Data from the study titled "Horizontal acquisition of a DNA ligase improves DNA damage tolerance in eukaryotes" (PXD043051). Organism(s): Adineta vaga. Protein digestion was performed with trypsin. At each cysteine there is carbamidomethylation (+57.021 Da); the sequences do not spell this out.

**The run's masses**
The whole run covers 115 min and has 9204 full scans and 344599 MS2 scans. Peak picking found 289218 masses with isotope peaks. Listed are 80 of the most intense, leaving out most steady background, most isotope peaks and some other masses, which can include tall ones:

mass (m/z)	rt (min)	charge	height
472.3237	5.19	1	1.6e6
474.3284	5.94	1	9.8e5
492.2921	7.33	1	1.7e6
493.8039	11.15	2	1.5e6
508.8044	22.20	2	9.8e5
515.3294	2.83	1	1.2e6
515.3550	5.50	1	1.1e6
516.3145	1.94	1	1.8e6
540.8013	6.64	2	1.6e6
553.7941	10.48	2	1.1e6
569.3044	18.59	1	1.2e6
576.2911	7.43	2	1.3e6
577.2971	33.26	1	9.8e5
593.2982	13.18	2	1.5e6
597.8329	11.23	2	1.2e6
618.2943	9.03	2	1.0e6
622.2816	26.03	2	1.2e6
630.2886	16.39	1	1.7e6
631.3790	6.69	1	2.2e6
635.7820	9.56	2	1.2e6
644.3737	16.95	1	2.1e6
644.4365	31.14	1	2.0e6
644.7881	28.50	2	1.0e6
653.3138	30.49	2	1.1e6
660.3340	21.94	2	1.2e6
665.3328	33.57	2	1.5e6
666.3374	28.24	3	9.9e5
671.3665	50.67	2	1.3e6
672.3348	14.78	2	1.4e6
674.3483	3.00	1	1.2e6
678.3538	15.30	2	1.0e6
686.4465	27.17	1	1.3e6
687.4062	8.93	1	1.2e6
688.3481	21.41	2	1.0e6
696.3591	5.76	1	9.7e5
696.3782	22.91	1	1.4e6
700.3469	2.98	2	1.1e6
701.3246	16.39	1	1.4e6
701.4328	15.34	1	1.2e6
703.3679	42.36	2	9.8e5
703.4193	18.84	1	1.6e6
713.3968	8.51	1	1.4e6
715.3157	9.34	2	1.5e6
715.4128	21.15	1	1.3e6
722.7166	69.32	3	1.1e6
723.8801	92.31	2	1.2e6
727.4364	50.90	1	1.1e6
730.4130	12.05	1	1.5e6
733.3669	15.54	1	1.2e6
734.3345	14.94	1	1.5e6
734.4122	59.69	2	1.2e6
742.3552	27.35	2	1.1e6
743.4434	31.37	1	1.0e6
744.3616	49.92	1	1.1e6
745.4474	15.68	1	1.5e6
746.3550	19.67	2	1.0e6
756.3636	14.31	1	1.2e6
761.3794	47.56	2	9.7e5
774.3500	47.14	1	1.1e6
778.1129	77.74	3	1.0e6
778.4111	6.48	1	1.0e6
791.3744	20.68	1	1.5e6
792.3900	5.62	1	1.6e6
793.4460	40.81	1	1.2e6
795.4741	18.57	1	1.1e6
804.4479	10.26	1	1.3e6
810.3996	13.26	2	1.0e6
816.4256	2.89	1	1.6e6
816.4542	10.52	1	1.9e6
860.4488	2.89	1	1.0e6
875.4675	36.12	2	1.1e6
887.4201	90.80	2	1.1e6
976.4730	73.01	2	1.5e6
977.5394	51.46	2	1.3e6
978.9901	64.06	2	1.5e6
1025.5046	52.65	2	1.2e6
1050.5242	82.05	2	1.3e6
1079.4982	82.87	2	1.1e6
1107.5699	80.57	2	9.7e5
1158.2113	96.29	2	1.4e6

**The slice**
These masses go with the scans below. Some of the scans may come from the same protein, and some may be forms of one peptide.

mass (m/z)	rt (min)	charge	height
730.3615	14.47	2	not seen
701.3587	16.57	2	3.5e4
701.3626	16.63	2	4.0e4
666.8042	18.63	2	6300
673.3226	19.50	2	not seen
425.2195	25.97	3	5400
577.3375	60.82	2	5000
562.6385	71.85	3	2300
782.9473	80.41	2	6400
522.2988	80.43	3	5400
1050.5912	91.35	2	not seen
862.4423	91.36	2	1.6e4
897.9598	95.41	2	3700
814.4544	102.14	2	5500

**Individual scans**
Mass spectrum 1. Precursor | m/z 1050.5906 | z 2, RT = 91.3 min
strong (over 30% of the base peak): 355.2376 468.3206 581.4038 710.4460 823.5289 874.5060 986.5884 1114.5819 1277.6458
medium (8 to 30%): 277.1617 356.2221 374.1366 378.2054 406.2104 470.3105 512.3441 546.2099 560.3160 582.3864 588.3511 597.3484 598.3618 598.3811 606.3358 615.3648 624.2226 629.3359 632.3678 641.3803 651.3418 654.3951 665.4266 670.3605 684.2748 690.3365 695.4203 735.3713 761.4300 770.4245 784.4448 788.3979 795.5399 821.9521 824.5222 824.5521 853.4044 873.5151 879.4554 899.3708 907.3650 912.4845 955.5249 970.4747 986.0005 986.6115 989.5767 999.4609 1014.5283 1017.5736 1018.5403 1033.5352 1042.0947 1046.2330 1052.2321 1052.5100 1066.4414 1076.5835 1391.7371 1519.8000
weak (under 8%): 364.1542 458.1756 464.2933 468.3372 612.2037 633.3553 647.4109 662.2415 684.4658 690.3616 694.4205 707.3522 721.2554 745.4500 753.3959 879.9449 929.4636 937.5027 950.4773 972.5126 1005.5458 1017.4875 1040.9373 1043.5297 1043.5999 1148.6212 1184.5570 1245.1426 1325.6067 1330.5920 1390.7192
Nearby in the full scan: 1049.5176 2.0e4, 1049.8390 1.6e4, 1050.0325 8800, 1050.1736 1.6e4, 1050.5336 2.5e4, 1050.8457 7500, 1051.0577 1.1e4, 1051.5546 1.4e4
Marked peaks: no assignments
Sequences that fit: none found

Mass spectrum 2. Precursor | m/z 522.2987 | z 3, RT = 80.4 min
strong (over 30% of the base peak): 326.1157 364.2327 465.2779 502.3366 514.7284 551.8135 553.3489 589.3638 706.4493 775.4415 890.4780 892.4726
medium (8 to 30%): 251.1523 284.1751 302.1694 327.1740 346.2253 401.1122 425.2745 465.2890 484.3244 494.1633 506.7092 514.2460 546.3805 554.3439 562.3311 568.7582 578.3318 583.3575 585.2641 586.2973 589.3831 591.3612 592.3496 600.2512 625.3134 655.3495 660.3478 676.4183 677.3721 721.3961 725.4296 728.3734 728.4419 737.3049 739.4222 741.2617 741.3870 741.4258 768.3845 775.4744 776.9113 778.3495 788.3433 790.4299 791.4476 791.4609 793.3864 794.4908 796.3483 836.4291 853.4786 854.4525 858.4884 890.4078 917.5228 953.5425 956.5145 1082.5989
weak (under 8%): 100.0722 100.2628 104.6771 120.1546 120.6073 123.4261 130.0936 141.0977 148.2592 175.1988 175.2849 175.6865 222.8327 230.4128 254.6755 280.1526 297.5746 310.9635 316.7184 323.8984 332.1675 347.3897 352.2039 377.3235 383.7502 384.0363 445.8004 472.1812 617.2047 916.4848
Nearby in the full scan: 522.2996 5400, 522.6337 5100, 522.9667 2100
Marked peaks:
| m/z | ion |
|---|---|
| 502.34 | y_4 |
| 589.36 | y_5 |
| 775.44 | y_6 |
| 890.48 | y_7 |
| 251.15 | b_2 |
| 364.23 | b_3 |
| 465.28 | b_4 |
| 562.33 | b_5 |
| 484.32 | y_4-H2O |
| 1082.60 | y_9-H2O |
| 346.23 | b_3-H2O |
| 302.17 | internal STI |
| 425.27 | internal ITPI |
Sequences that fit:
- LHITPIDWSTILR - 0.99
Protein: TLDc domain-containing protein (XAT740_LOCUS39262, A0A815SNB7, Adineta ricciae)

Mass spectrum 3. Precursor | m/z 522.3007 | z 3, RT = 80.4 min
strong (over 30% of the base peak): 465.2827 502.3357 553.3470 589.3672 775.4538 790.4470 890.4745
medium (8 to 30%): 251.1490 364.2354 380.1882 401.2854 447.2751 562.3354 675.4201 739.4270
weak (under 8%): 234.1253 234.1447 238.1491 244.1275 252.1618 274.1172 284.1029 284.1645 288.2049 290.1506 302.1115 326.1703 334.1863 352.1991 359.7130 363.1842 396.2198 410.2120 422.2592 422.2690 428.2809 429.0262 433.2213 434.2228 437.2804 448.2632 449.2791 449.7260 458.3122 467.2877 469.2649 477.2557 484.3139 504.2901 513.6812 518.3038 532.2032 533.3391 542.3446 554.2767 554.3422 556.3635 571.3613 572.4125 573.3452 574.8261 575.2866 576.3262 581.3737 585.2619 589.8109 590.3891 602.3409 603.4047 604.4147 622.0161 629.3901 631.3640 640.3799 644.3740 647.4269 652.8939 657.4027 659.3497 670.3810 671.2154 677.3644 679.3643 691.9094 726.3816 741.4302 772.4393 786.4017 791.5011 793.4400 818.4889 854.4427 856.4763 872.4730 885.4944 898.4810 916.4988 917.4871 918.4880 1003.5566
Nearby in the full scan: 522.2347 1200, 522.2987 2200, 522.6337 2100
Same precursor as scan 2 and at about the same time. Shared peaks include that scan's b_2, b_3, b_4, b_5, y_4, y_5, y_6 and y_7.
Marked peaks:
| m/z | ion |
|---|---|
| 288.20 | y_2 |
| 401.29 | y_3 |
| 502.34 | y_4 |
| 589.37 | y_5 |
| 775.45 | y_6 |
| 890.47 | y_7 |
| 1003.56 | y_8 |
| 251.15 | b_2 |
| 364.24 | b_3 |
| 465.28 | b_4 |
| 562.34 | b_5 |
| 675.42 | b_6 |
| 790.45 | b_7 |
| 571.36 | y_5-H2O |
| 447.28 | b_4-H2O |
| 657.40 | b_6-H2O |
| 772.44 | b_7-H2O |
| 647.43 | a_6 |
| 274.12 | internal WS |
| 302.11 | internal DW |
| 326.17 | internal PID |
| 334.19 | internal HIT-H2O |
| 352.20 | internal HIT |
Sequences that fit:
- LHITPIDWSTILR - 0.99
Protein: TLDc domain-containing protein (XAT740_LOCUS39262, A0A815SNB7, Adineta ricciae)

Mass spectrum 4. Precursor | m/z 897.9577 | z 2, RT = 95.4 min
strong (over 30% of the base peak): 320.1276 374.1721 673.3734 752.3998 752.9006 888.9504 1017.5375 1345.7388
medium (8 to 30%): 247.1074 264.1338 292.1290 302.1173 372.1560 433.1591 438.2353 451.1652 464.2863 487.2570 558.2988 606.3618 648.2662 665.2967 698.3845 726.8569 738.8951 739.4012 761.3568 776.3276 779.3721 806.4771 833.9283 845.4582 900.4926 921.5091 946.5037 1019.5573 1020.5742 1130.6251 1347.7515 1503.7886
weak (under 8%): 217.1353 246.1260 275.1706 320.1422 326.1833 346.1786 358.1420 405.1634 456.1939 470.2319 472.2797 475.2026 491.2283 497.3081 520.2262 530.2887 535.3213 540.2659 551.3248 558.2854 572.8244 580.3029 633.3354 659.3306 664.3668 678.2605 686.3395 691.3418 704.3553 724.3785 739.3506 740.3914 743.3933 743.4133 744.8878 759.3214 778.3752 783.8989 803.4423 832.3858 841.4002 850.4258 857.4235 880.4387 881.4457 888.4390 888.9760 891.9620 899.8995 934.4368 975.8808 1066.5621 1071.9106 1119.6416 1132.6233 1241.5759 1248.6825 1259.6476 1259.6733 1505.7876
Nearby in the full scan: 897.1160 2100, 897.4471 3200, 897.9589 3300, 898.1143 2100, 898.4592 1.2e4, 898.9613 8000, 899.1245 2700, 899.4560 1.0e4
Marked peaks:
| m/z | ion |
|---|---|
| 275.17 | y_2 |
| 438.24 | y_3 |
| 551.32 | y_4 |
| 698.38 | y_5 |
| 845.46 | y_6 |
| 946.50 | y_7 |
| 1017.54 | y_8 |
| 1130.63 | y_9 |
| 1259.67 | y_10 |
| 1503.79 | y_12 |
| 752.40 | y_12^2 |
| 833.93 | y_13^2 |
| 292.13 | b_2 |
| 665.30 | b_5 |
| 778.38 | b_6 |
| 743.39 | y_12-H2O^2 |
| 372.16 | b_3-NH3 |
| 648.27 | b_5-NH3 |
| 761.36 | b_6-NH3 |
| 832.39 | b_7-NH3 |
| 264.13 | a_2 |
| 888.95 | precursor-H2O^2 |
| 374.17 | internal PFE |
| 487.26 | internal PFEL |
| 752.90 | y_12^2 13C |
Sequences that fit:
- QYPFELATFFLYQK - 0.99
Protein: DNA-dependent protein kinase catalytic subunit (EDS130_LOCUS3194, A0A813QJ81, Adineta ricciae)

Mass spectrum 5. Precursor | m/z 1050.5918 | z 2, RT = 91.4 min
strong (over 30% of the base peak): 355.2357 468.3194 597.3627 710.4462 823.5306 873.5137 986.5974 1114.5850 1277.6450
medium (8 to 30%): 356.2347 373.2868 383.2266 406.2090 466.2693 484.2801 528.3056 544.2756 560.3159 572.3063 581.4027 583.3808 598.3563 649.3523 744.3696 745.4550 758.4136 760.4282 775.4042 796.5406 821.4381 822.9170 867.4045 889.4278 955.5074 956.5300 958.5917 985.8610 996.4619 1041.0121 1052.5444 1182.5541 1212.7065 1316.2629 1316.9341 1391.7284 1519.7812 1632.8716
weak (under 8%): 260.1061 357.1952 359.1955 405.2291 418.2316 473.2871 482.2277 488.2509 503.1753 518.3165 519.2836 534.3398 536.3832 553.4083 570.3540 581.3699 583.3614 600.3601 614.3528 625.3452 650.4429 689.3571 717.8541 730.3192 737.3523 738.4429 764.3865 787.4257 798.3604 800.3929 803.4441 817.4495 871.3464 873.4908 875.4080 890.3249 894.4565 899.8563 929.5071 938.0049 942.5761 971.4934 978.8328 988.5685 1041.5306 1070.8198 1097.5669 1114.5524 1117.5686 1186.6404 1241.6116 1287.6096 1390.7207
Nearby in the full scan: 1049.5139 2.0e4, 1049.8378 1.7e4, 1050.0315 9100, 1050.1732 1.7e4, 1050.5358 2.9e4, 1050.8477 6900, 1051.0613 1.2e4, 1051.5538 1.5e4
Marked peaks: no assignments
Sequences that fit: no peptide assigned

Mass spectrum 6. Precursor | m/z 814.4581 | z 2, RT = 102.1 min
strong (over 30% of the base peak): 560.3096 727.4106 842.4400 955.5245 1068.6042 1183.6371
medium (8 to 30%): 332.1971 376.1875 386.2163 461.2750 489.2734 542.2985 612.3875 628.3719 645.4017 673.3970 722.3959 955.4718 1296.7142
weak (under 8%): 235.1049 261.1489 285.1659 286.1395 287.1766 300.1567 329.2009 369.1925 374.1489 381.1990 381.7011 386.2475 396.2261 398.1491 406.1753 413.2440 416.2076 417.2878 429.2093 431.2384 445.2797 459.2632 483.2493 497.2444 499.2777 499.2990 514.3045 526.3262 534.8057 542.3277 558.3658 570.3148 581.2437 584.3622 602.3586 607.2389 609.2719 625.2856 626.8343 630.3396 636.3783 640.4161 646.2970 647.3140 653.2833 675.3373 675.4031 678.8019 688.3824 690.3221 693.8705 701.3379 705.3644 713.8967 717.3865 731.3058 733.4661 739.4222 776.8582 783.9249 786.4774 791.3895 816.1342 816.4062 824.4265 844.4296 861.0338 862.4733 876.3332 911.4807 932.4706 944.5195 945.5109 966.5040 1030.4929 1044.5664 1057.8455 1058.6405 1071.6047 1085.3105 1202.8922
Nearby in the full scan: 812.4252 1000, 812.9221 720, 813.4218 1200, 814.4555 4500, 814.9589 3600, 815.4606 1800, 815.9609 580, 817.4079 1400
Marked peaks:
| m/z | ion |
|---|---|
| 386.22 | y_4 |
| 499.30 | y_5 |
| 612.39 | y_6 |
| 727.41 | y_7 |
| 842.44 | y_8 |
| 955.52 | y_9 |
| 1068.60 | y_10 |
| 534.81 | y_10^2 |
| 1183.64 | y_11 |
| 1296.71 | y_12 |
| 722.40 | y_13^2 |
| 332.20 | b_3 |
| 445.28 | b_4 |
| 560.31 | b_5 |
| 673.40 | b_6 |
| 786.48 | b_7 |
| 369.19 | y_4-NH3 |
| 824.43 | y_8-H2O |
| 542.30 | b_5-H2O |
| 417.29 | a_4 |
| 645.40 | a_6 |
| 376.19 | internal FLD |
| 489.27 | internal LFLD |
Sequences that fit:
- ALFLDILDDLIGGPR - 0.99
Protein: DNA-dependent protein kinase catalytic subunit (EDS130_LOCUS3194, A0A813QJ81, Adineta ricciae)

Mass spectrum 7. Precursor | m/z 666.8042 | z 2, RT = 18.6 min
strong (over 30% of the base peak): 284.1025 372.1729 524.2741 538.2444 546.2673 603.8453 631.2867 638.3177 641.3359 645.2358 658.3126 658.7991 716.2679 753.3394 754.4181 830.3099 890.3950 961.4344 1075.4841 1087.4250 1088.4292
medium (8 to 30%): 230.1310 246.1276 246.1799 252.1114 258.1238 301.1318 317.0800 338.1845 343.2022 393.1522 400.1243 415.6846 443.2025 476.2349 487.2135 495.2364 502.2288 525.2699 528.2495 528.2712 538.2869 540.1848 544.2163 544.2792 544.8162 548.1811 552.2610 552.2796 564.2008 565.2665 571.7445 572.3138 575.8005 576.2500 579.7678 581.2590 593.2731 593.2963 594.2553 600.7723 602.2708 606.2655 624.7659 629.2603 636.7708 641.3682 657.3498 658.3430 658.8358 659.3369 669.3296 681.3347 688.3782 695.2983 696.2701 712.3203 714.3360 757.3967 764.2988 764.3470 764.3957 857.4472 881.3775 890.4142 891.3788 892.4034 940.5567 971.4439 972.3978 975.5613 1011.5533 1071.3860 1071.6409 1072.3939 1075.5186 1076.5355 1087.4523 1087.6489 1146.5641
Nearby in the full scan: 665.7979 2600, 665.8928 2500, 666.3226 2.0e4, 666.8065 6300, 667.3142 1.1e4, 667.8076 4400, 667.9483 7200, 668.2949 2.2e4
Marked peaks:
| m/z | ion |
|---|---|
| 246.18 | y_2 |
| 524.27 | y_4 |
| 638.32 | y_5 |
| 753.34 | y_6 |
| 890.40 | y_7 |
| 961.43 | y_8 |
| 1075.48 | y_9 |
| 538.24 | y_9^2 |
| 631.29 | y_10^2 |
| 258.12 | b_2 |
| 372.17 | b_3 |
| 443.20 | b_4 |
| 695.30 | b_6 |
| 972.40 | b_8 |
| 1087.43 | b_9 |
| 544.22 | b_9^2 |
| 343.20 | y_3-H2O |
| 230.13 | a_2 |
| 1088.43 | b_9 13C |
Sequences that fit:
- AWNAHDNYDVK - 0.99
Protein: DNA-dependent protein kinase catalytic subunit (EDS130_LOCUS3194, A0A813QJ81, Adineta ricciae)

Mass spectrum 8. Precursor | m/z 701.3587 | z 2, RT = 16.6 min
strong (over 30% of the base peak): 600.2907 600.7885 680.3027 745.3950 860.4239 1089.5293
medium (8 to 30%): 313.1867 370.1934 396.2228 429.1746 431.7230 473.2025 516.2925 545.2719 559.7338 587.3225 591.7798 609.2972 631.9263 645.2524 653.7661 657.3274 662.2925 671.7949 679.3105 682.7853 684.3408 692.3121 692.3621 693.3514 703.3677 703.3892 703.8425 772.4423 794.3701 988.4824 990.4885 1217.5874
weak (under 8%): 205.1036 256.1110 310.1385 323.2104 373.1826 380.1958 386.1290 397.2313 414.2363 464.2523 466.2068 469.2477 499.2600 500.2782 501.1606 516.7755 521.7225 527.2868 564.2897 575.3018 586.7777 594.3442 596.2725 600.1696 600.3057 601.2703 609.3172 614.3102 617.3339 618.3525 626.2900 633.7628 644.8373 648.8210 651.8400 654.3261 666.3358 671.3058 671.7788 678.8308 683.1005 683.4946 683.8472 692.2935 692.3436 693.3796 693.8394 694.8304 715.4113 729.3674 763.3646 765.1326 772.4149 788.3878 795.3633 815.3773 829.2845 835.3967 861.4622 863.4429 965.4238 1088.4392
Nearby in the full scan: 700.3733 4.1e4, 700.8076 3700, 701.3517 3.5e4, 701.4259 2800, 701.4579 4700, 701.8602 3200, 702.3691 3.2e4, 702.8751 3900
Marked peaks:
| m/z | ion |
|---|---|
| 516.29 | y_4 |
| 617.33 | y_5 |
| 745.40 | y_6 |
| 860.42 | y_7 |
| 988.48 | y_8 |
| 1089.53 | y_9 |
| 545.27 | y_9^2 |
| 1217.59 | y_10 |
| 609.30 | y_10^2 |
| 313.19 | b_3 |
| 414.24 | b_4 |
| 657.33 | b_6 |
| 499.26 | y_4-NH3 |
| 600.31 | y_5-NH3 |
| 600.29 | y_10-H2O^2 |
| 600.79 | y_10-NH3^2 |
| 396.22 | b_4-H2O |
| 473.20 | internal QTQD |
Sequences that fit:
- AIQTQDQTNLNR - 0.99
Protein: DNA-dependent protein kinase catalytic subunit (EDS130_LOCUS3194, A0A813QJ81, Adineta ricciae)

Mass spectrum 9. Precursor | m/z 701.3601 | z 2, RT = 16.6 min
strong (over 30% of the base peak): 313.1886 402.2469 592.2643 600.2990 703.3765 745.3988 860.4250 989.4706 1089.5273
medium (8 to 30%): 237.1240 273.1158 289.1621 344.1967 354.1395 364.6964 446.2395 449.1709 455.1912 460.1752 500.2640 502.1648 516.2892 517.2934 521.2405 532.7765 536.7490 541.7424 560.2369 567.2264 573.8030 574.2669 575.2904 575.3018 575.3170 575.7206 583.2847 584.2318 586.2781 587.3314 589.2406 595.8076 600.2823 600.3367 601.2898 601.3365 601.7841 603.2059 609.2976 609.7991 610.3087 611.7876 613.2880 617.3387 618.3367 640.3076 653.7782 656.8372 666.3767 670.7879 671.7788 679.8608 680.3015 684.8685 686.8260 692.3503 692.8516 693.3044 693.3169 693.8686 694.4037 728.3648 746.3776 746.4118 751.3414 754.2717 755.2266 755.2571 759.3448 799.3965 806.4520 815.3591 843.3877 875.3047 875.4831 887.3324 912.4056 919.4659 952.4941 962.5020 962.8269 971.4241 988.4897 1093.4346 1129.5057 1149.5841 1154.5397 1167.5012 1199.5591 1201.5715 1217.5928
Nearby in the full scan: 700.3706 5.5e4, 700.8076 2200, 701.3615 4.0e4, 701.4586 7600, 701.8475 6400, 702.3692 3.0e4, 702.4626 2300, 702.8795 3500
The same precursor as scan 8 and at about the same time. Shared peaks include scan 8's y_4, y_5, y_6, y_7, y_8, y_9, y_10 and y_10^2.
Marked peaks:
| m/z | ion |
|---|---|
| 289.16 | y_2 |
| 402.25 | y_3 |
| 516.29 | y_4 |
| 617.34 | y_5 |
| 745.40 | y_6 |
| 860.43 | y_7 |
| 988.49 | y_8 |
| 1089.53 | y_9 |
| 1217.59 | y_10 |
| 609.30 | y_10^2 |
| 313.19 | b_3 |
| 728.36 | y_6-NH3 |
| 656.84 | y_11-H2O^2 |
| 692.35 | precursor-H2O^2 |
| 692.85 | precursor-NH3^2 |
| 609.80 | y_10^2 13C |
Sequences that fit:
- AIQTQDQTNLNR - 0.99
Protein: DNA-dependent protein kinase catalytic subunit (EDS130_LOCUS3194, A0A813QJ81, Adineta ricciae)

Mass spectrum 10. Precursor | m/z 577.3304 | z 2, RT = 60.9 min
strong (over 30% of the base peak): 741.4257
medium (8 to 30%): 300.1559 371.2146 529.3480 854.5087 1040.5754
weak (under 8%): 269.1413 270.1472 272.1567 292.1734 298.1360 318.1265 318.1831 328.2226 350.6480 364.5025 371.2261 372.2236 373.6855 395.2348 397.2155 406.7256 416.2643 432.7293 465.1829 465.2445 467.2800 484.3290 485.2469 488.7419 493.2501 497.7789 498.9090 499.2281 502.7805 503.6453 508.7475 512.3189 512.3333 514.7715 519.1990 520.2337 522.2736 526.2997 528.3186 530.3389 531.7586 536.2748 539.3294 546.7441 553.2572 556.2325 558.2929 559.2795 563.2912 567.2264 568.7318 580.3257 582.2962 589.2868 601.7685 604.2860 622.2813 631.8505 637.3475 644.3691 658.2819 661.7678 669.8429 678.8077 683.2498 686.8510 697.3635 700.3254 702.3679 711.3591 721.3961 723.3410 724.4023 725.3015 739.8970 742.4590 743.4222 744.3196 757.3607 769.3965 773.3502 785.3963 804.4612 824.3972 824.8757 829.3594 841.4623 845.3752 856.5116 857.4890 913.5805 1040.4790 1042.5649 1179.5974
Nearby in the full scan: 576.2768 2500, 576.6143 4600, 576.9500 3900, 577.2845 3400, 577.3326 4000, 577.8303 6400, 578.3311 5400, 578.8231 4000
Marked peaks:
| m/z | ion |
|---|---|
| 416.26 | y_3 |
| 529.35 | y_4 |
| 644.37 | y_5 |
| 741.43 | y_6 |
| 371.21 | y_6^2 |
| 854.51 | y_7 |
| 1040.58 | y_9 |
| 300.16 | b_3 |
| 512.32 | y_4-NH3 |
| 724.40 | y_6-NH3 |
| 395.23 | b_4-H2O |
| 272.16 | a_3 |
Sequences that fit:
- IGELPDIQIR - 0.99
Protein: DNA-dependent protein kinase catalytic subunit (EDS130_LOCUS3194, A0A813QJ81, Adineta ricciae)

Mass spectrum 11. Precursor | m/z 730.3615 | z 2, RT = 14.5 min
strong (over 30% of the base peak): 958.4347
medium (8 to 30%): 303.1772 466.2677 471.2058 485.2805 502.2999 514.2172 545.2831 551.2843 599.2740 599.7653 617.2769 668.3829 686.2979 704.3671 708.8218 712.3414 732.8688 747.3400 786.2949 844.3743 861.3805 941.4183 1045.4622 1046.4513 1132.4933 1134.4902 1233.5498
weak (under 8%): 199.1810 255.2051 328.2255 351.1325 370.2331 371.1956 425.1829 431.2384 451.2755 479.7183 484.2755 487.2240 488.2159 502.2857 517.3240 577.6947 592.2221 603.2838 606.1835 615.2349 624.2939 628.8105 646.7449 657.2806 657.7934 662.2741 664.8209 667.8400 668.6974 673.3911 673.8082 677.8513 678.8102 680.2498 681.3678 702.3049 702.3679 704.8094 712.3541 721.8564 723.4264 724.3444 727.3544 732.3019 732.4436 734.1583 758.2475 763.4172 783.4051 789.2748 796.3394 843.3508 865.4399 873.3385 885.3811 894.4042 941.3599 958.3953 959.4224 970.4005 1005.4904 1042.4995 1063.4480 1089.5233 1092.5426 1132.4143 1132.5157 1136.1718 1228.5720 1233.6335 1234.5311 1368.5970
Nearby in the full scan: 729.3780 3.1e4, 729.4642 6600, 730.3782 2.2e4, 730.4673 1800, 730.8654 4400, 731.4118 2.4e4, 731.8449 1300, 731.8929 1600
Marked peaks:
| m/z | ion |
|---|---|
| 303.18 | y_2 |
| 431.24 | y_3 |
| 545.28 | y_4 |
| 747.34 | y_6 |
| 861.38 | y_7 |
| 958.43 | y_8 |
| 479.72 | y_8^2 |
| 1045.46 | y_9 |
| 1132.49 | y_10 |
| 1233.55 | y_11 |
| 617.28 | y_11^2 |
| 673.81 | y_12^2 |
| 328.23 | b_3 |
| 502.29 | b_5 |
| 941.42 | y_8-NH3 |
| 471.21 | y_8-NH3^2 |
| 664.82 | y_12-H2O^2 |
| 484.28 | b_5-H2O |
| 199.18 | a_2 |
| 721.86 | precursor-NH3^2 |
Sequences that fit:
- LLTSSPNSDNQQR - 0.99
Protein: DNA-dependent protein kinase catalytic subunit (EDS130_LOCUS3194, A0A813QJ81, Adineta ricciae)

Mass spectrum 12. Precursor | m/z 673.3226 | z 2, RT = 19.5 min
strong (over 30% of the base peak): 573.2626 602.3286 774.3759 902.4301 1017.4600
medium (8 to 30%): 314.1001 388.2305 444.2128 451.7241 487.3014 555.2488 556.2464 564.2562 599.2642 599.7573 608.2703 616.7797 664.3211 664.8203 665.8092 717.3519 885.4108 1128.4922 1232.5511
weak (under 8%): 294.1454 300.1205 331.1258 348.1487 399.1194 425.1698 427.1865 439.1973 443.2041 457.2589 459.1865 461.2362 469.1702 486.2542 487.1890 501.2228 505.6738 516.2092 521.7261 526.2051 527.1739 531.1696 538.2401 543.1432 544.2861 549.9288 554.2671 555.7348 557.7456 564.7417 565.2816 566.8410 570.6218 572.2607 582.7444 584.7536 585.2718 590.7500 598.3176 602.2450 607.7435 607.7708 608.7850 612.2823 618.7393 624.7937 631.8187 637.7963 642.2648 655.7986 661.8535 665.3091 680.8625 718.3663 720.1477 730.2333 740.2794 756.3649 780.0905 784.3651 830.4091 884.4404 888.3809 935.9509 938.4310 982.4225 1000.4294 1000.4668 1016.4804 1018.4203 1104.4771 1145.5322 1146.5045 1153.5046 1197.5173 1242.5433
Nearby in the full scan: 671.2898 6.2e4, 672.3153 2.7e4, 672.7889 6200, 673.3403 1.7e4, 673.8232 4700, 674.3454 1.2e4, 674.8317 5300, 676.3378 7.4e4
Marked peaks:
| m/z | ion |
|---|---|
| 388.23 | y_3 |
| 487.30 | y_4 |
| 602.33 | y_5 |
| 717.35 | y_6 |
| 774.38 | y_7 |
| 902.43 | y_8 |
| 451.72 | y_8^2 |
| 1017.46 | y_9 |
| 1145.53 | y_10 |
| 573.26 | y_10^2 |
| 1232.55 | y_11 |
| 616.78 | y_11^2 |
| 444.21 | b_4 |
| 572.26 | b_5 |
| 756.36 | y_7-H2O |
| 885.41 | y_8-NH3 |
| 443.20 | y_8-NH3^2 |
| 1000.43 | y_9-NH3 |
| 1128.49 | y_10-NH3 |
| 564.26 | y_10-H2O^2 |
| 564.74 | y_10-NH3^2 |
| 607.77 | y_11-H2O^2 |
| 608.27 | y_11-NH3^2 |
| 427.19 | b_4-NH3 |
| 554.27 | b_5-H2O |
| 555.25 | b_5-NH3 |
| 1153.50 | b_11-H2O |
| 664.32 | precursor-H2O^2 |
| 664.82 | precursor-NH3^2 |
| 331.13 | internal SQD |
| 459.19 | internal SQDQ |
Sequences that fit:
- LSQDQGDDVNVR - 0.99
Protein: DNA-dependent protein kinase catalytic subunit (EDS130_LOCUS3194, A0A813QJ81, Adineta ricciae)

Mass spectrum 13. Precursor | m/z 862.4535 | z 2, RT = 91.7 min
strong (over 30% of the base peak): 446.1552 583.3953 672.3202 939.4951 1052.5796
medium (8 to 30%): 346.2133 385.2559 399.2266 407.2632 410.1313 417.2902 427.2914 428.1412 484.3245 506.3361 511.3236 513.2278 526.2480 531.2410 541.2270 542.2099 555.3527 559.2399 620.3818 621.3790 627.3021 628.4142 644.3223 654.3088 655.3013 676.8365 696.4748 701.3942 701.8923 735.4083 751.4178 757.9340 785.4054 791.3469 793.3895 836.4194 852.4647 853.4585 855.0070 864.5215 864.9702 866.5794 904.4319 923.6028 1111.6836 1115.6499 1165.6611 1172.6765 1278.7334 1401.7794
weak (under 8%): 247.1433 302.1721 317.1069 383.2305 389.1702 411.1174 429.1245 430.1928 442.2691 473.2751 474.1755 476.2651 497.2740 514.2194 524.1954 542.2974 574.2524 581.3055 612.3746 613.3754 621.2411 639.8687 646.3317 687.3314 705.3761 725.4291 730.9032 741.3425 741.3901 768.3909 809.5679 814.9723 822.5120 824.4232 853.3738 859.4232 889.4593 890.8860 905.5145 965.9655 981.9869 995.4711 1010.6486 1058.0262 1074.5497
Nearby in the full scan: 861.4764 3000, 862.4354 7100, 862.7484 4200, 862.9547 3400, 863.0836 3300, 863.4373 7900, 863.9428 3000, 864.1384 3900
Marked peaks:
| m/z | ion |
|---|---|
| 407.26 | y_3 |
| 506.34 | y_4 |
| 620.38 | y_5 |
| 751.42 | y_6 |
| 852.46 | y_7 |
| 939.50 | y_8 |
| 1052.58 | y_9 |
| 1165.66 | y_10 |
| 1278.73 | y_11 |
| 639.87 | y_11^2 |
| 446.16 | b_4 |
| 559.24 | b_5 |
| 672.32 | b_6 |
| 785.41 | b_7 |
| 428.14 | b_4-H2O |
| 429.12 | b_4-NH3 |
| 541.23 | b_5-H2O |
| 542.21 | b_5-NH3 |
| 654.31 | b_6-H2O |
| 655.30 | b_6-NH3 |
| 768.39 | b_7-NH3 |
| 531.24 | a_5 |
| 644.32 | a_6 |
| 853.46 | precursor-H2O^2 |
| 247.14 | internal VF |
| 302.17 | internal LST |
| 317.11 | internal NSD |
| 427.29 | internal LLLS |
| 430.19 | internal NSDL |
Sequences that fit:
- ENSDLLLSTMNVFIK - 0.99
Protein: DNA-dependent protein kinase catalytic subunit (EDS130_LOCUS3194, A0A813QJ81, Adineta ricciae)

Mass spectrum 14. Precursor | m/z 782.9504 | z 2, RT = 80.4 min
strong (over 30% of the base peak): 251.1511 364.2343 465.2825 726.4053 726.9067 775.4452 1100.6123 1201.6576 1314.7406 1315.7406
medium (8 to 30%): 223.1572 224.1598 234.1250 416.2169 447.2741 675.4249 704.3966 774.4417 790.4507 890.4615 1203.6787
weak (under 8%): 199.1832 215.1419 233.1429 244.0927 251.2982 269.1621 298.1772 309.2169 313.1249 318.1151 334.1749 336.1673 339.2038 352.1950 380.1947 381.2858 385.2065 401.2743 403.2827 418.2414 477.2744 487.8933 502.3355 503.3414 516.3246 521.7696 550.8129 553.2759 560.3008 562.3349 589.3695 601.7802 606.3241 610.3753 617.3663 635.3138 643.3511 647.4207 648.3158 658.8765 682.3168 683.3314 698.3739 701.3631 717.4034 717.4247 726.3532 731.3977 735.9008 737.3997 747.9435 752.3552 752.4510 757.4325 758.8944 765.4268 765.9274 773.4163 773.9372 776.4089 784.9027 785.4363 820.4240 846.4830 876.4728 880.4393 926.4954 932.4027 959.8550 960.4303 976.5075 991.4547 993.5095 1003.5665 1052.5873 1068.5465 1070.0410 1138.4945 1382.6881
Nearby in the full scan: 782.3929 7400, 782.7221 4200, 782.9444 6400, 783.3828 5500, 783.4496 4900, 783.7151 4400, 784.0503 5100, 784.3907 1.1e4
Same neutral mass as scan 3, at another charge and at about the same time. Recurring here: that scan's b_5, b_6, b_7, y_4, y_5, y_6, y_7 and y_8.
Marked peaks:
| m/z | ion |
|---|---|
| 502.34 | y_4 |
| 589.37 | y_5 |
| 775.45 | y_6 |
| 890.46 | y_7 |
| 1003.57 | y_8 |
| 1100.61 | y_9 |
| 550.81 | y_9^2 |
| 1201.66 | y_10 |
| 1314.74 | y_11 |
| 726.41 | y_12^2 |
| 251.15 | b_2 |
| 364.23 | b_3 |
| 465.28 | b_4 |
| 562.33 | b_5 |
| 675.42 | b_6 |
| 790.45 | b_7 |
| 757.43 | y_6-H2O |
| 717.40 | y_12-H2O^2 |
| 233.14 | b_2-H2O |
| 447.27 | b_4-H2O |
| 223.16 | a_2 |
| 647.42 | a_6 |
| 773.94 | precursor-H2O^2 |
| 774.44 | precursor-NH3^2 |
| 726.91 | y_12^2 13C |
| 1315.74 | y_11 13C |
Sequences that fit:
- LHITPIDWSTILR - 0.99
Protein: TLDc domain-containing protein (XAT740_LOCUS39262, A0A815SNB7, Adineta ricciae)

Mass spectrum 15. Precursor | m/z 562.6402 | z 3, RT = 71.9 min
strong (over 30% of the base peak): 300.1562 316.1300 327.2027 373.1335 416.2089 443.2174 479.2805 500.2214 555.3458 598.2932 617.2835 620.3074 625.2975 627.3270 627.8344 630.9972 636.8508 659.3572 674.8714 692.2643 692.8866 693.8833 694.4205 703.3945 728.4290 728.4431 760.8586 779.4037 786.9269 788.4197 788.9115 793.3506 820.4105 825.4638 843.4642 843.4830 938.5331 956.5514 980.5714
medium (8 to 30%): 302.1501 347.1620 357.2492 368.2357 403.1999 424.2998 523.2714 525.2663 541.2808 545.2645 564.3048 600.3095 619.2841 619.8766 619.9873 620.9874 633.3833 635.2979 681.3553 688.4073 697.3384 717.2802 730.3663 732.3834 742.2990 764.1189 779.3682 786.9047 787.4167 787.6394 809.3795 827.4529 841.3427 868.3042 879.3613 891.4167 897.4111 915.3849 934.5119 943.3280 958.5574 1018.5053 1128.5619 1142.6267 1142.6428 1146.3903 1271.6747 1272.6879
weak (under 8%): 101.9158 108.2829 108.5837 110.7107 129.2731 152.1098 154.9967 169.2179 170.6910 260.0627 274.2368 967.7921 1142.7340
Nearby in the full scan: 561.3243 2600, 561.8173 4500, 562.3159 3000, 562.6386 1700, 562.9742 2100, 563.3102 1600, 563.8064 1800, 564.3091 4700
Marked peaks:
| m/z | ion |
|---|---|
| 357.25 | y_3 |
| 728.44 | y_6 |
| 843.46 | y_7 |
| 956.55 | y_8 |
| 1142.63 | y_9 |
| 1271.67 | y_10 |
| 692.89 | y_11^2 |
| 786.90 | y_13^2 |
| 302.15 | b_3 |
| 730.37 | b_6 |
| 825.46 | y_7-H2O |
| 938.53 | y_8-H2O |
| 627.33 | y_10-H2O^2 |
| 627.83 | y_10-NH3^2 |
| 1272.69 | y_10 13C |
Sequences that fit:
- LGMIEWLDNTRPLK - 0.99
Protein: DNA-dependent protein kinase catalytic subunit (EDS130_LOCUS3194, A0A813QJ81, Adineta ricciae)

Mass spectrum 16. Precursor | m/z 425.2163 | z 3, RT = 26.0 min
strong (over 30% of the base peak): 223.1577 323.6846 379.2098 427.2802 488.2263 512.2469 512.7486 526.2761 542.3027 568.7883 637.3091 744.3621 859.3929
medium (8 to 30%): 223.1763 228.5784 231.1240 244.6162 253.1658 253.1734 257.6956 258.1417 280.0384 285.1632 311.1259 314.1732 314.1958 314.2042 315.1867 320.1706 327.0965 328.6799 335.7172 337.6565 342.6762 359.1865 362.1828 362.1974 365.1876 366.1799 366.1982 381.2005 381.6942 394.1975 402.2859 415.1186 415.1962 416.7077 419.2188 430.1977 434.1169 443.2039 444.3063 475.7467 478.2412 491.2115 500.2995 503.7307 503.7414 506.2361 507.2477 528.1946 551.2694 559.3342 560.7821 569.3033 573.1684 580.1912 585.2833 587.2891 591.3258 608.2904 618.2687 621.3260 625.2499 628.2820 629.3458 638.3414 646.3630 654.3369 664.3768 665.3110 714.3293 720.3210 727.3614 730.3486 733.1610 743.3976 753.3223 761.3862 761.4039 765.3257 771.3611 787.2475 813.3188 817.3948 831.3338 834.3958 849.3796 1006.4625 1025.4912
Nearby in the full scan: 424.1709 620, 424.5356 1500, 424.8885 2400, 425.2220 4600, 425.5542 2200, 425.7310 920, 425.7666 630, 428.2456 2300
Marked peaks:
| m/z | ion |
|---|---|
| 444.31 | y_3 |
| 559.33 | y_4 |
| 646.36 | y_5 |
| 323.68 | y_5^2 |
| 761.39 | y_6 |
| 381.20 | y_6^2 |
| 512.25 | y_8^2 |
| 568.79 | y_9^2 |
| 628.28 | b_5 |
| 314.20 | y_2-NH3 |
| 427.28 | y_3-NH3 |
| 542.30 | y_4-NH3 |
| 629.35 | y_5-NH3 |
| 744.36 | y_6-NH3 |
| 859.39 | y_7-NH3 |
| 430.20 | y_7-NH3^2 |
| 1006.46 | y_8-NH3 |
| 503.73 | y_8-NH3^2 |
| 223.16 | a_2 |
| 419.22 | precursor-H2O^3 |
| 491.21 | internal LFDD |
Sequences that fit:
- HLFDDSDIRR - 0.95
Protein: DNA-dependent protein kinase catalytic subunit (EDS130_LOCUS3194, A0A813QJ81, Adineta ricciae)

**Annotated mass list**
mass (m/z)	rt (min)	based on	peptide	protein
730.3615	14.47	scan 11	LLTSSPNSDNQQR	DNA-dependent protein kinase catalytic subunit (A0A813QJ81)
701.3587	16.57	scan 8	AIQTQDQTNLNR	DNA-dependent protein kinase catalytic subunit (A0A813QJ81)
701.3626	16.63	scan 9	AIQTQDQTNLNR	DNA-dependent protein kinase catalytic subunit (A0A813QJ81)
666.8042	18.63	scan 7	AWNAHDNYDVK	DNA-dependent protein kinase catalytic subunit (A0A813QJ81)
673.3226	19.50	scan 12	LSQDQGDDVNVR	DNA-dependent protein kinase catalytic subunit (A0A813QJ81)
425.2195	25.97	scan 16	HLFDDSDIRR	DNA-dependent protein kinase catalytic subunit (A0A813QJ81)
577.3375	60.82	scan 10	IGELPDIQIR	DNA-dependent protein kinase catalytic subunit (A0A813QJ81)
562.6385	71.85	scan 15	LGMIEWLDNTRPLK	DNA-dependent protein kinase catalytic subunit (A0A813QJ81)
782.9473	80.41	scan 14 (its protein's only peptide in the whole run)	LHITPIDWSTILR	TLDc domain-containing protein (A0A815SNB7) (rests on one peptide)
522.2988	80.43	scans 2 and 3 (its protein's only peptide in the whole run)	LHITPIDWSTILR	TLDc domain-containing protein (A0A815SNB7) (rests on one peptide)
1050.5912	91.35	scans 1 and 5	unknown	-
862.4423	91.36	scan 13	ENSDLLLSTMNVFIK	DNA-dependent protein kinase catalytic subunit (A0A813QJ81)
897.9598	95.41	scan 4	QYPFELATFFLYQK	DNA-dependent protein kinase catalytic subunit (A0A813QJ81)
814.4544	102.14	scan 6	ALFLDILDDLIGGPR	DNA-dependent protein kinase catalytic subunit (A0A813QJ81)

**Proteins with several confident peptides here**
- Scans 4, 6, 7, 8, 9, 10, 11, 12, 13, 15 and 16: 10 peptides of DNA-dependent protein kinase catalytic subunit (EDS130_LOCUS3194, A0A813QJ81, Adineta ricciae). These scans cover residues 286-297, 332-342, 850-861, 894-903, 2097-2109, 2883-2892, 3218-3231, 3343-3357, 4033-4046 and 4233-4247 of its 4379 residues.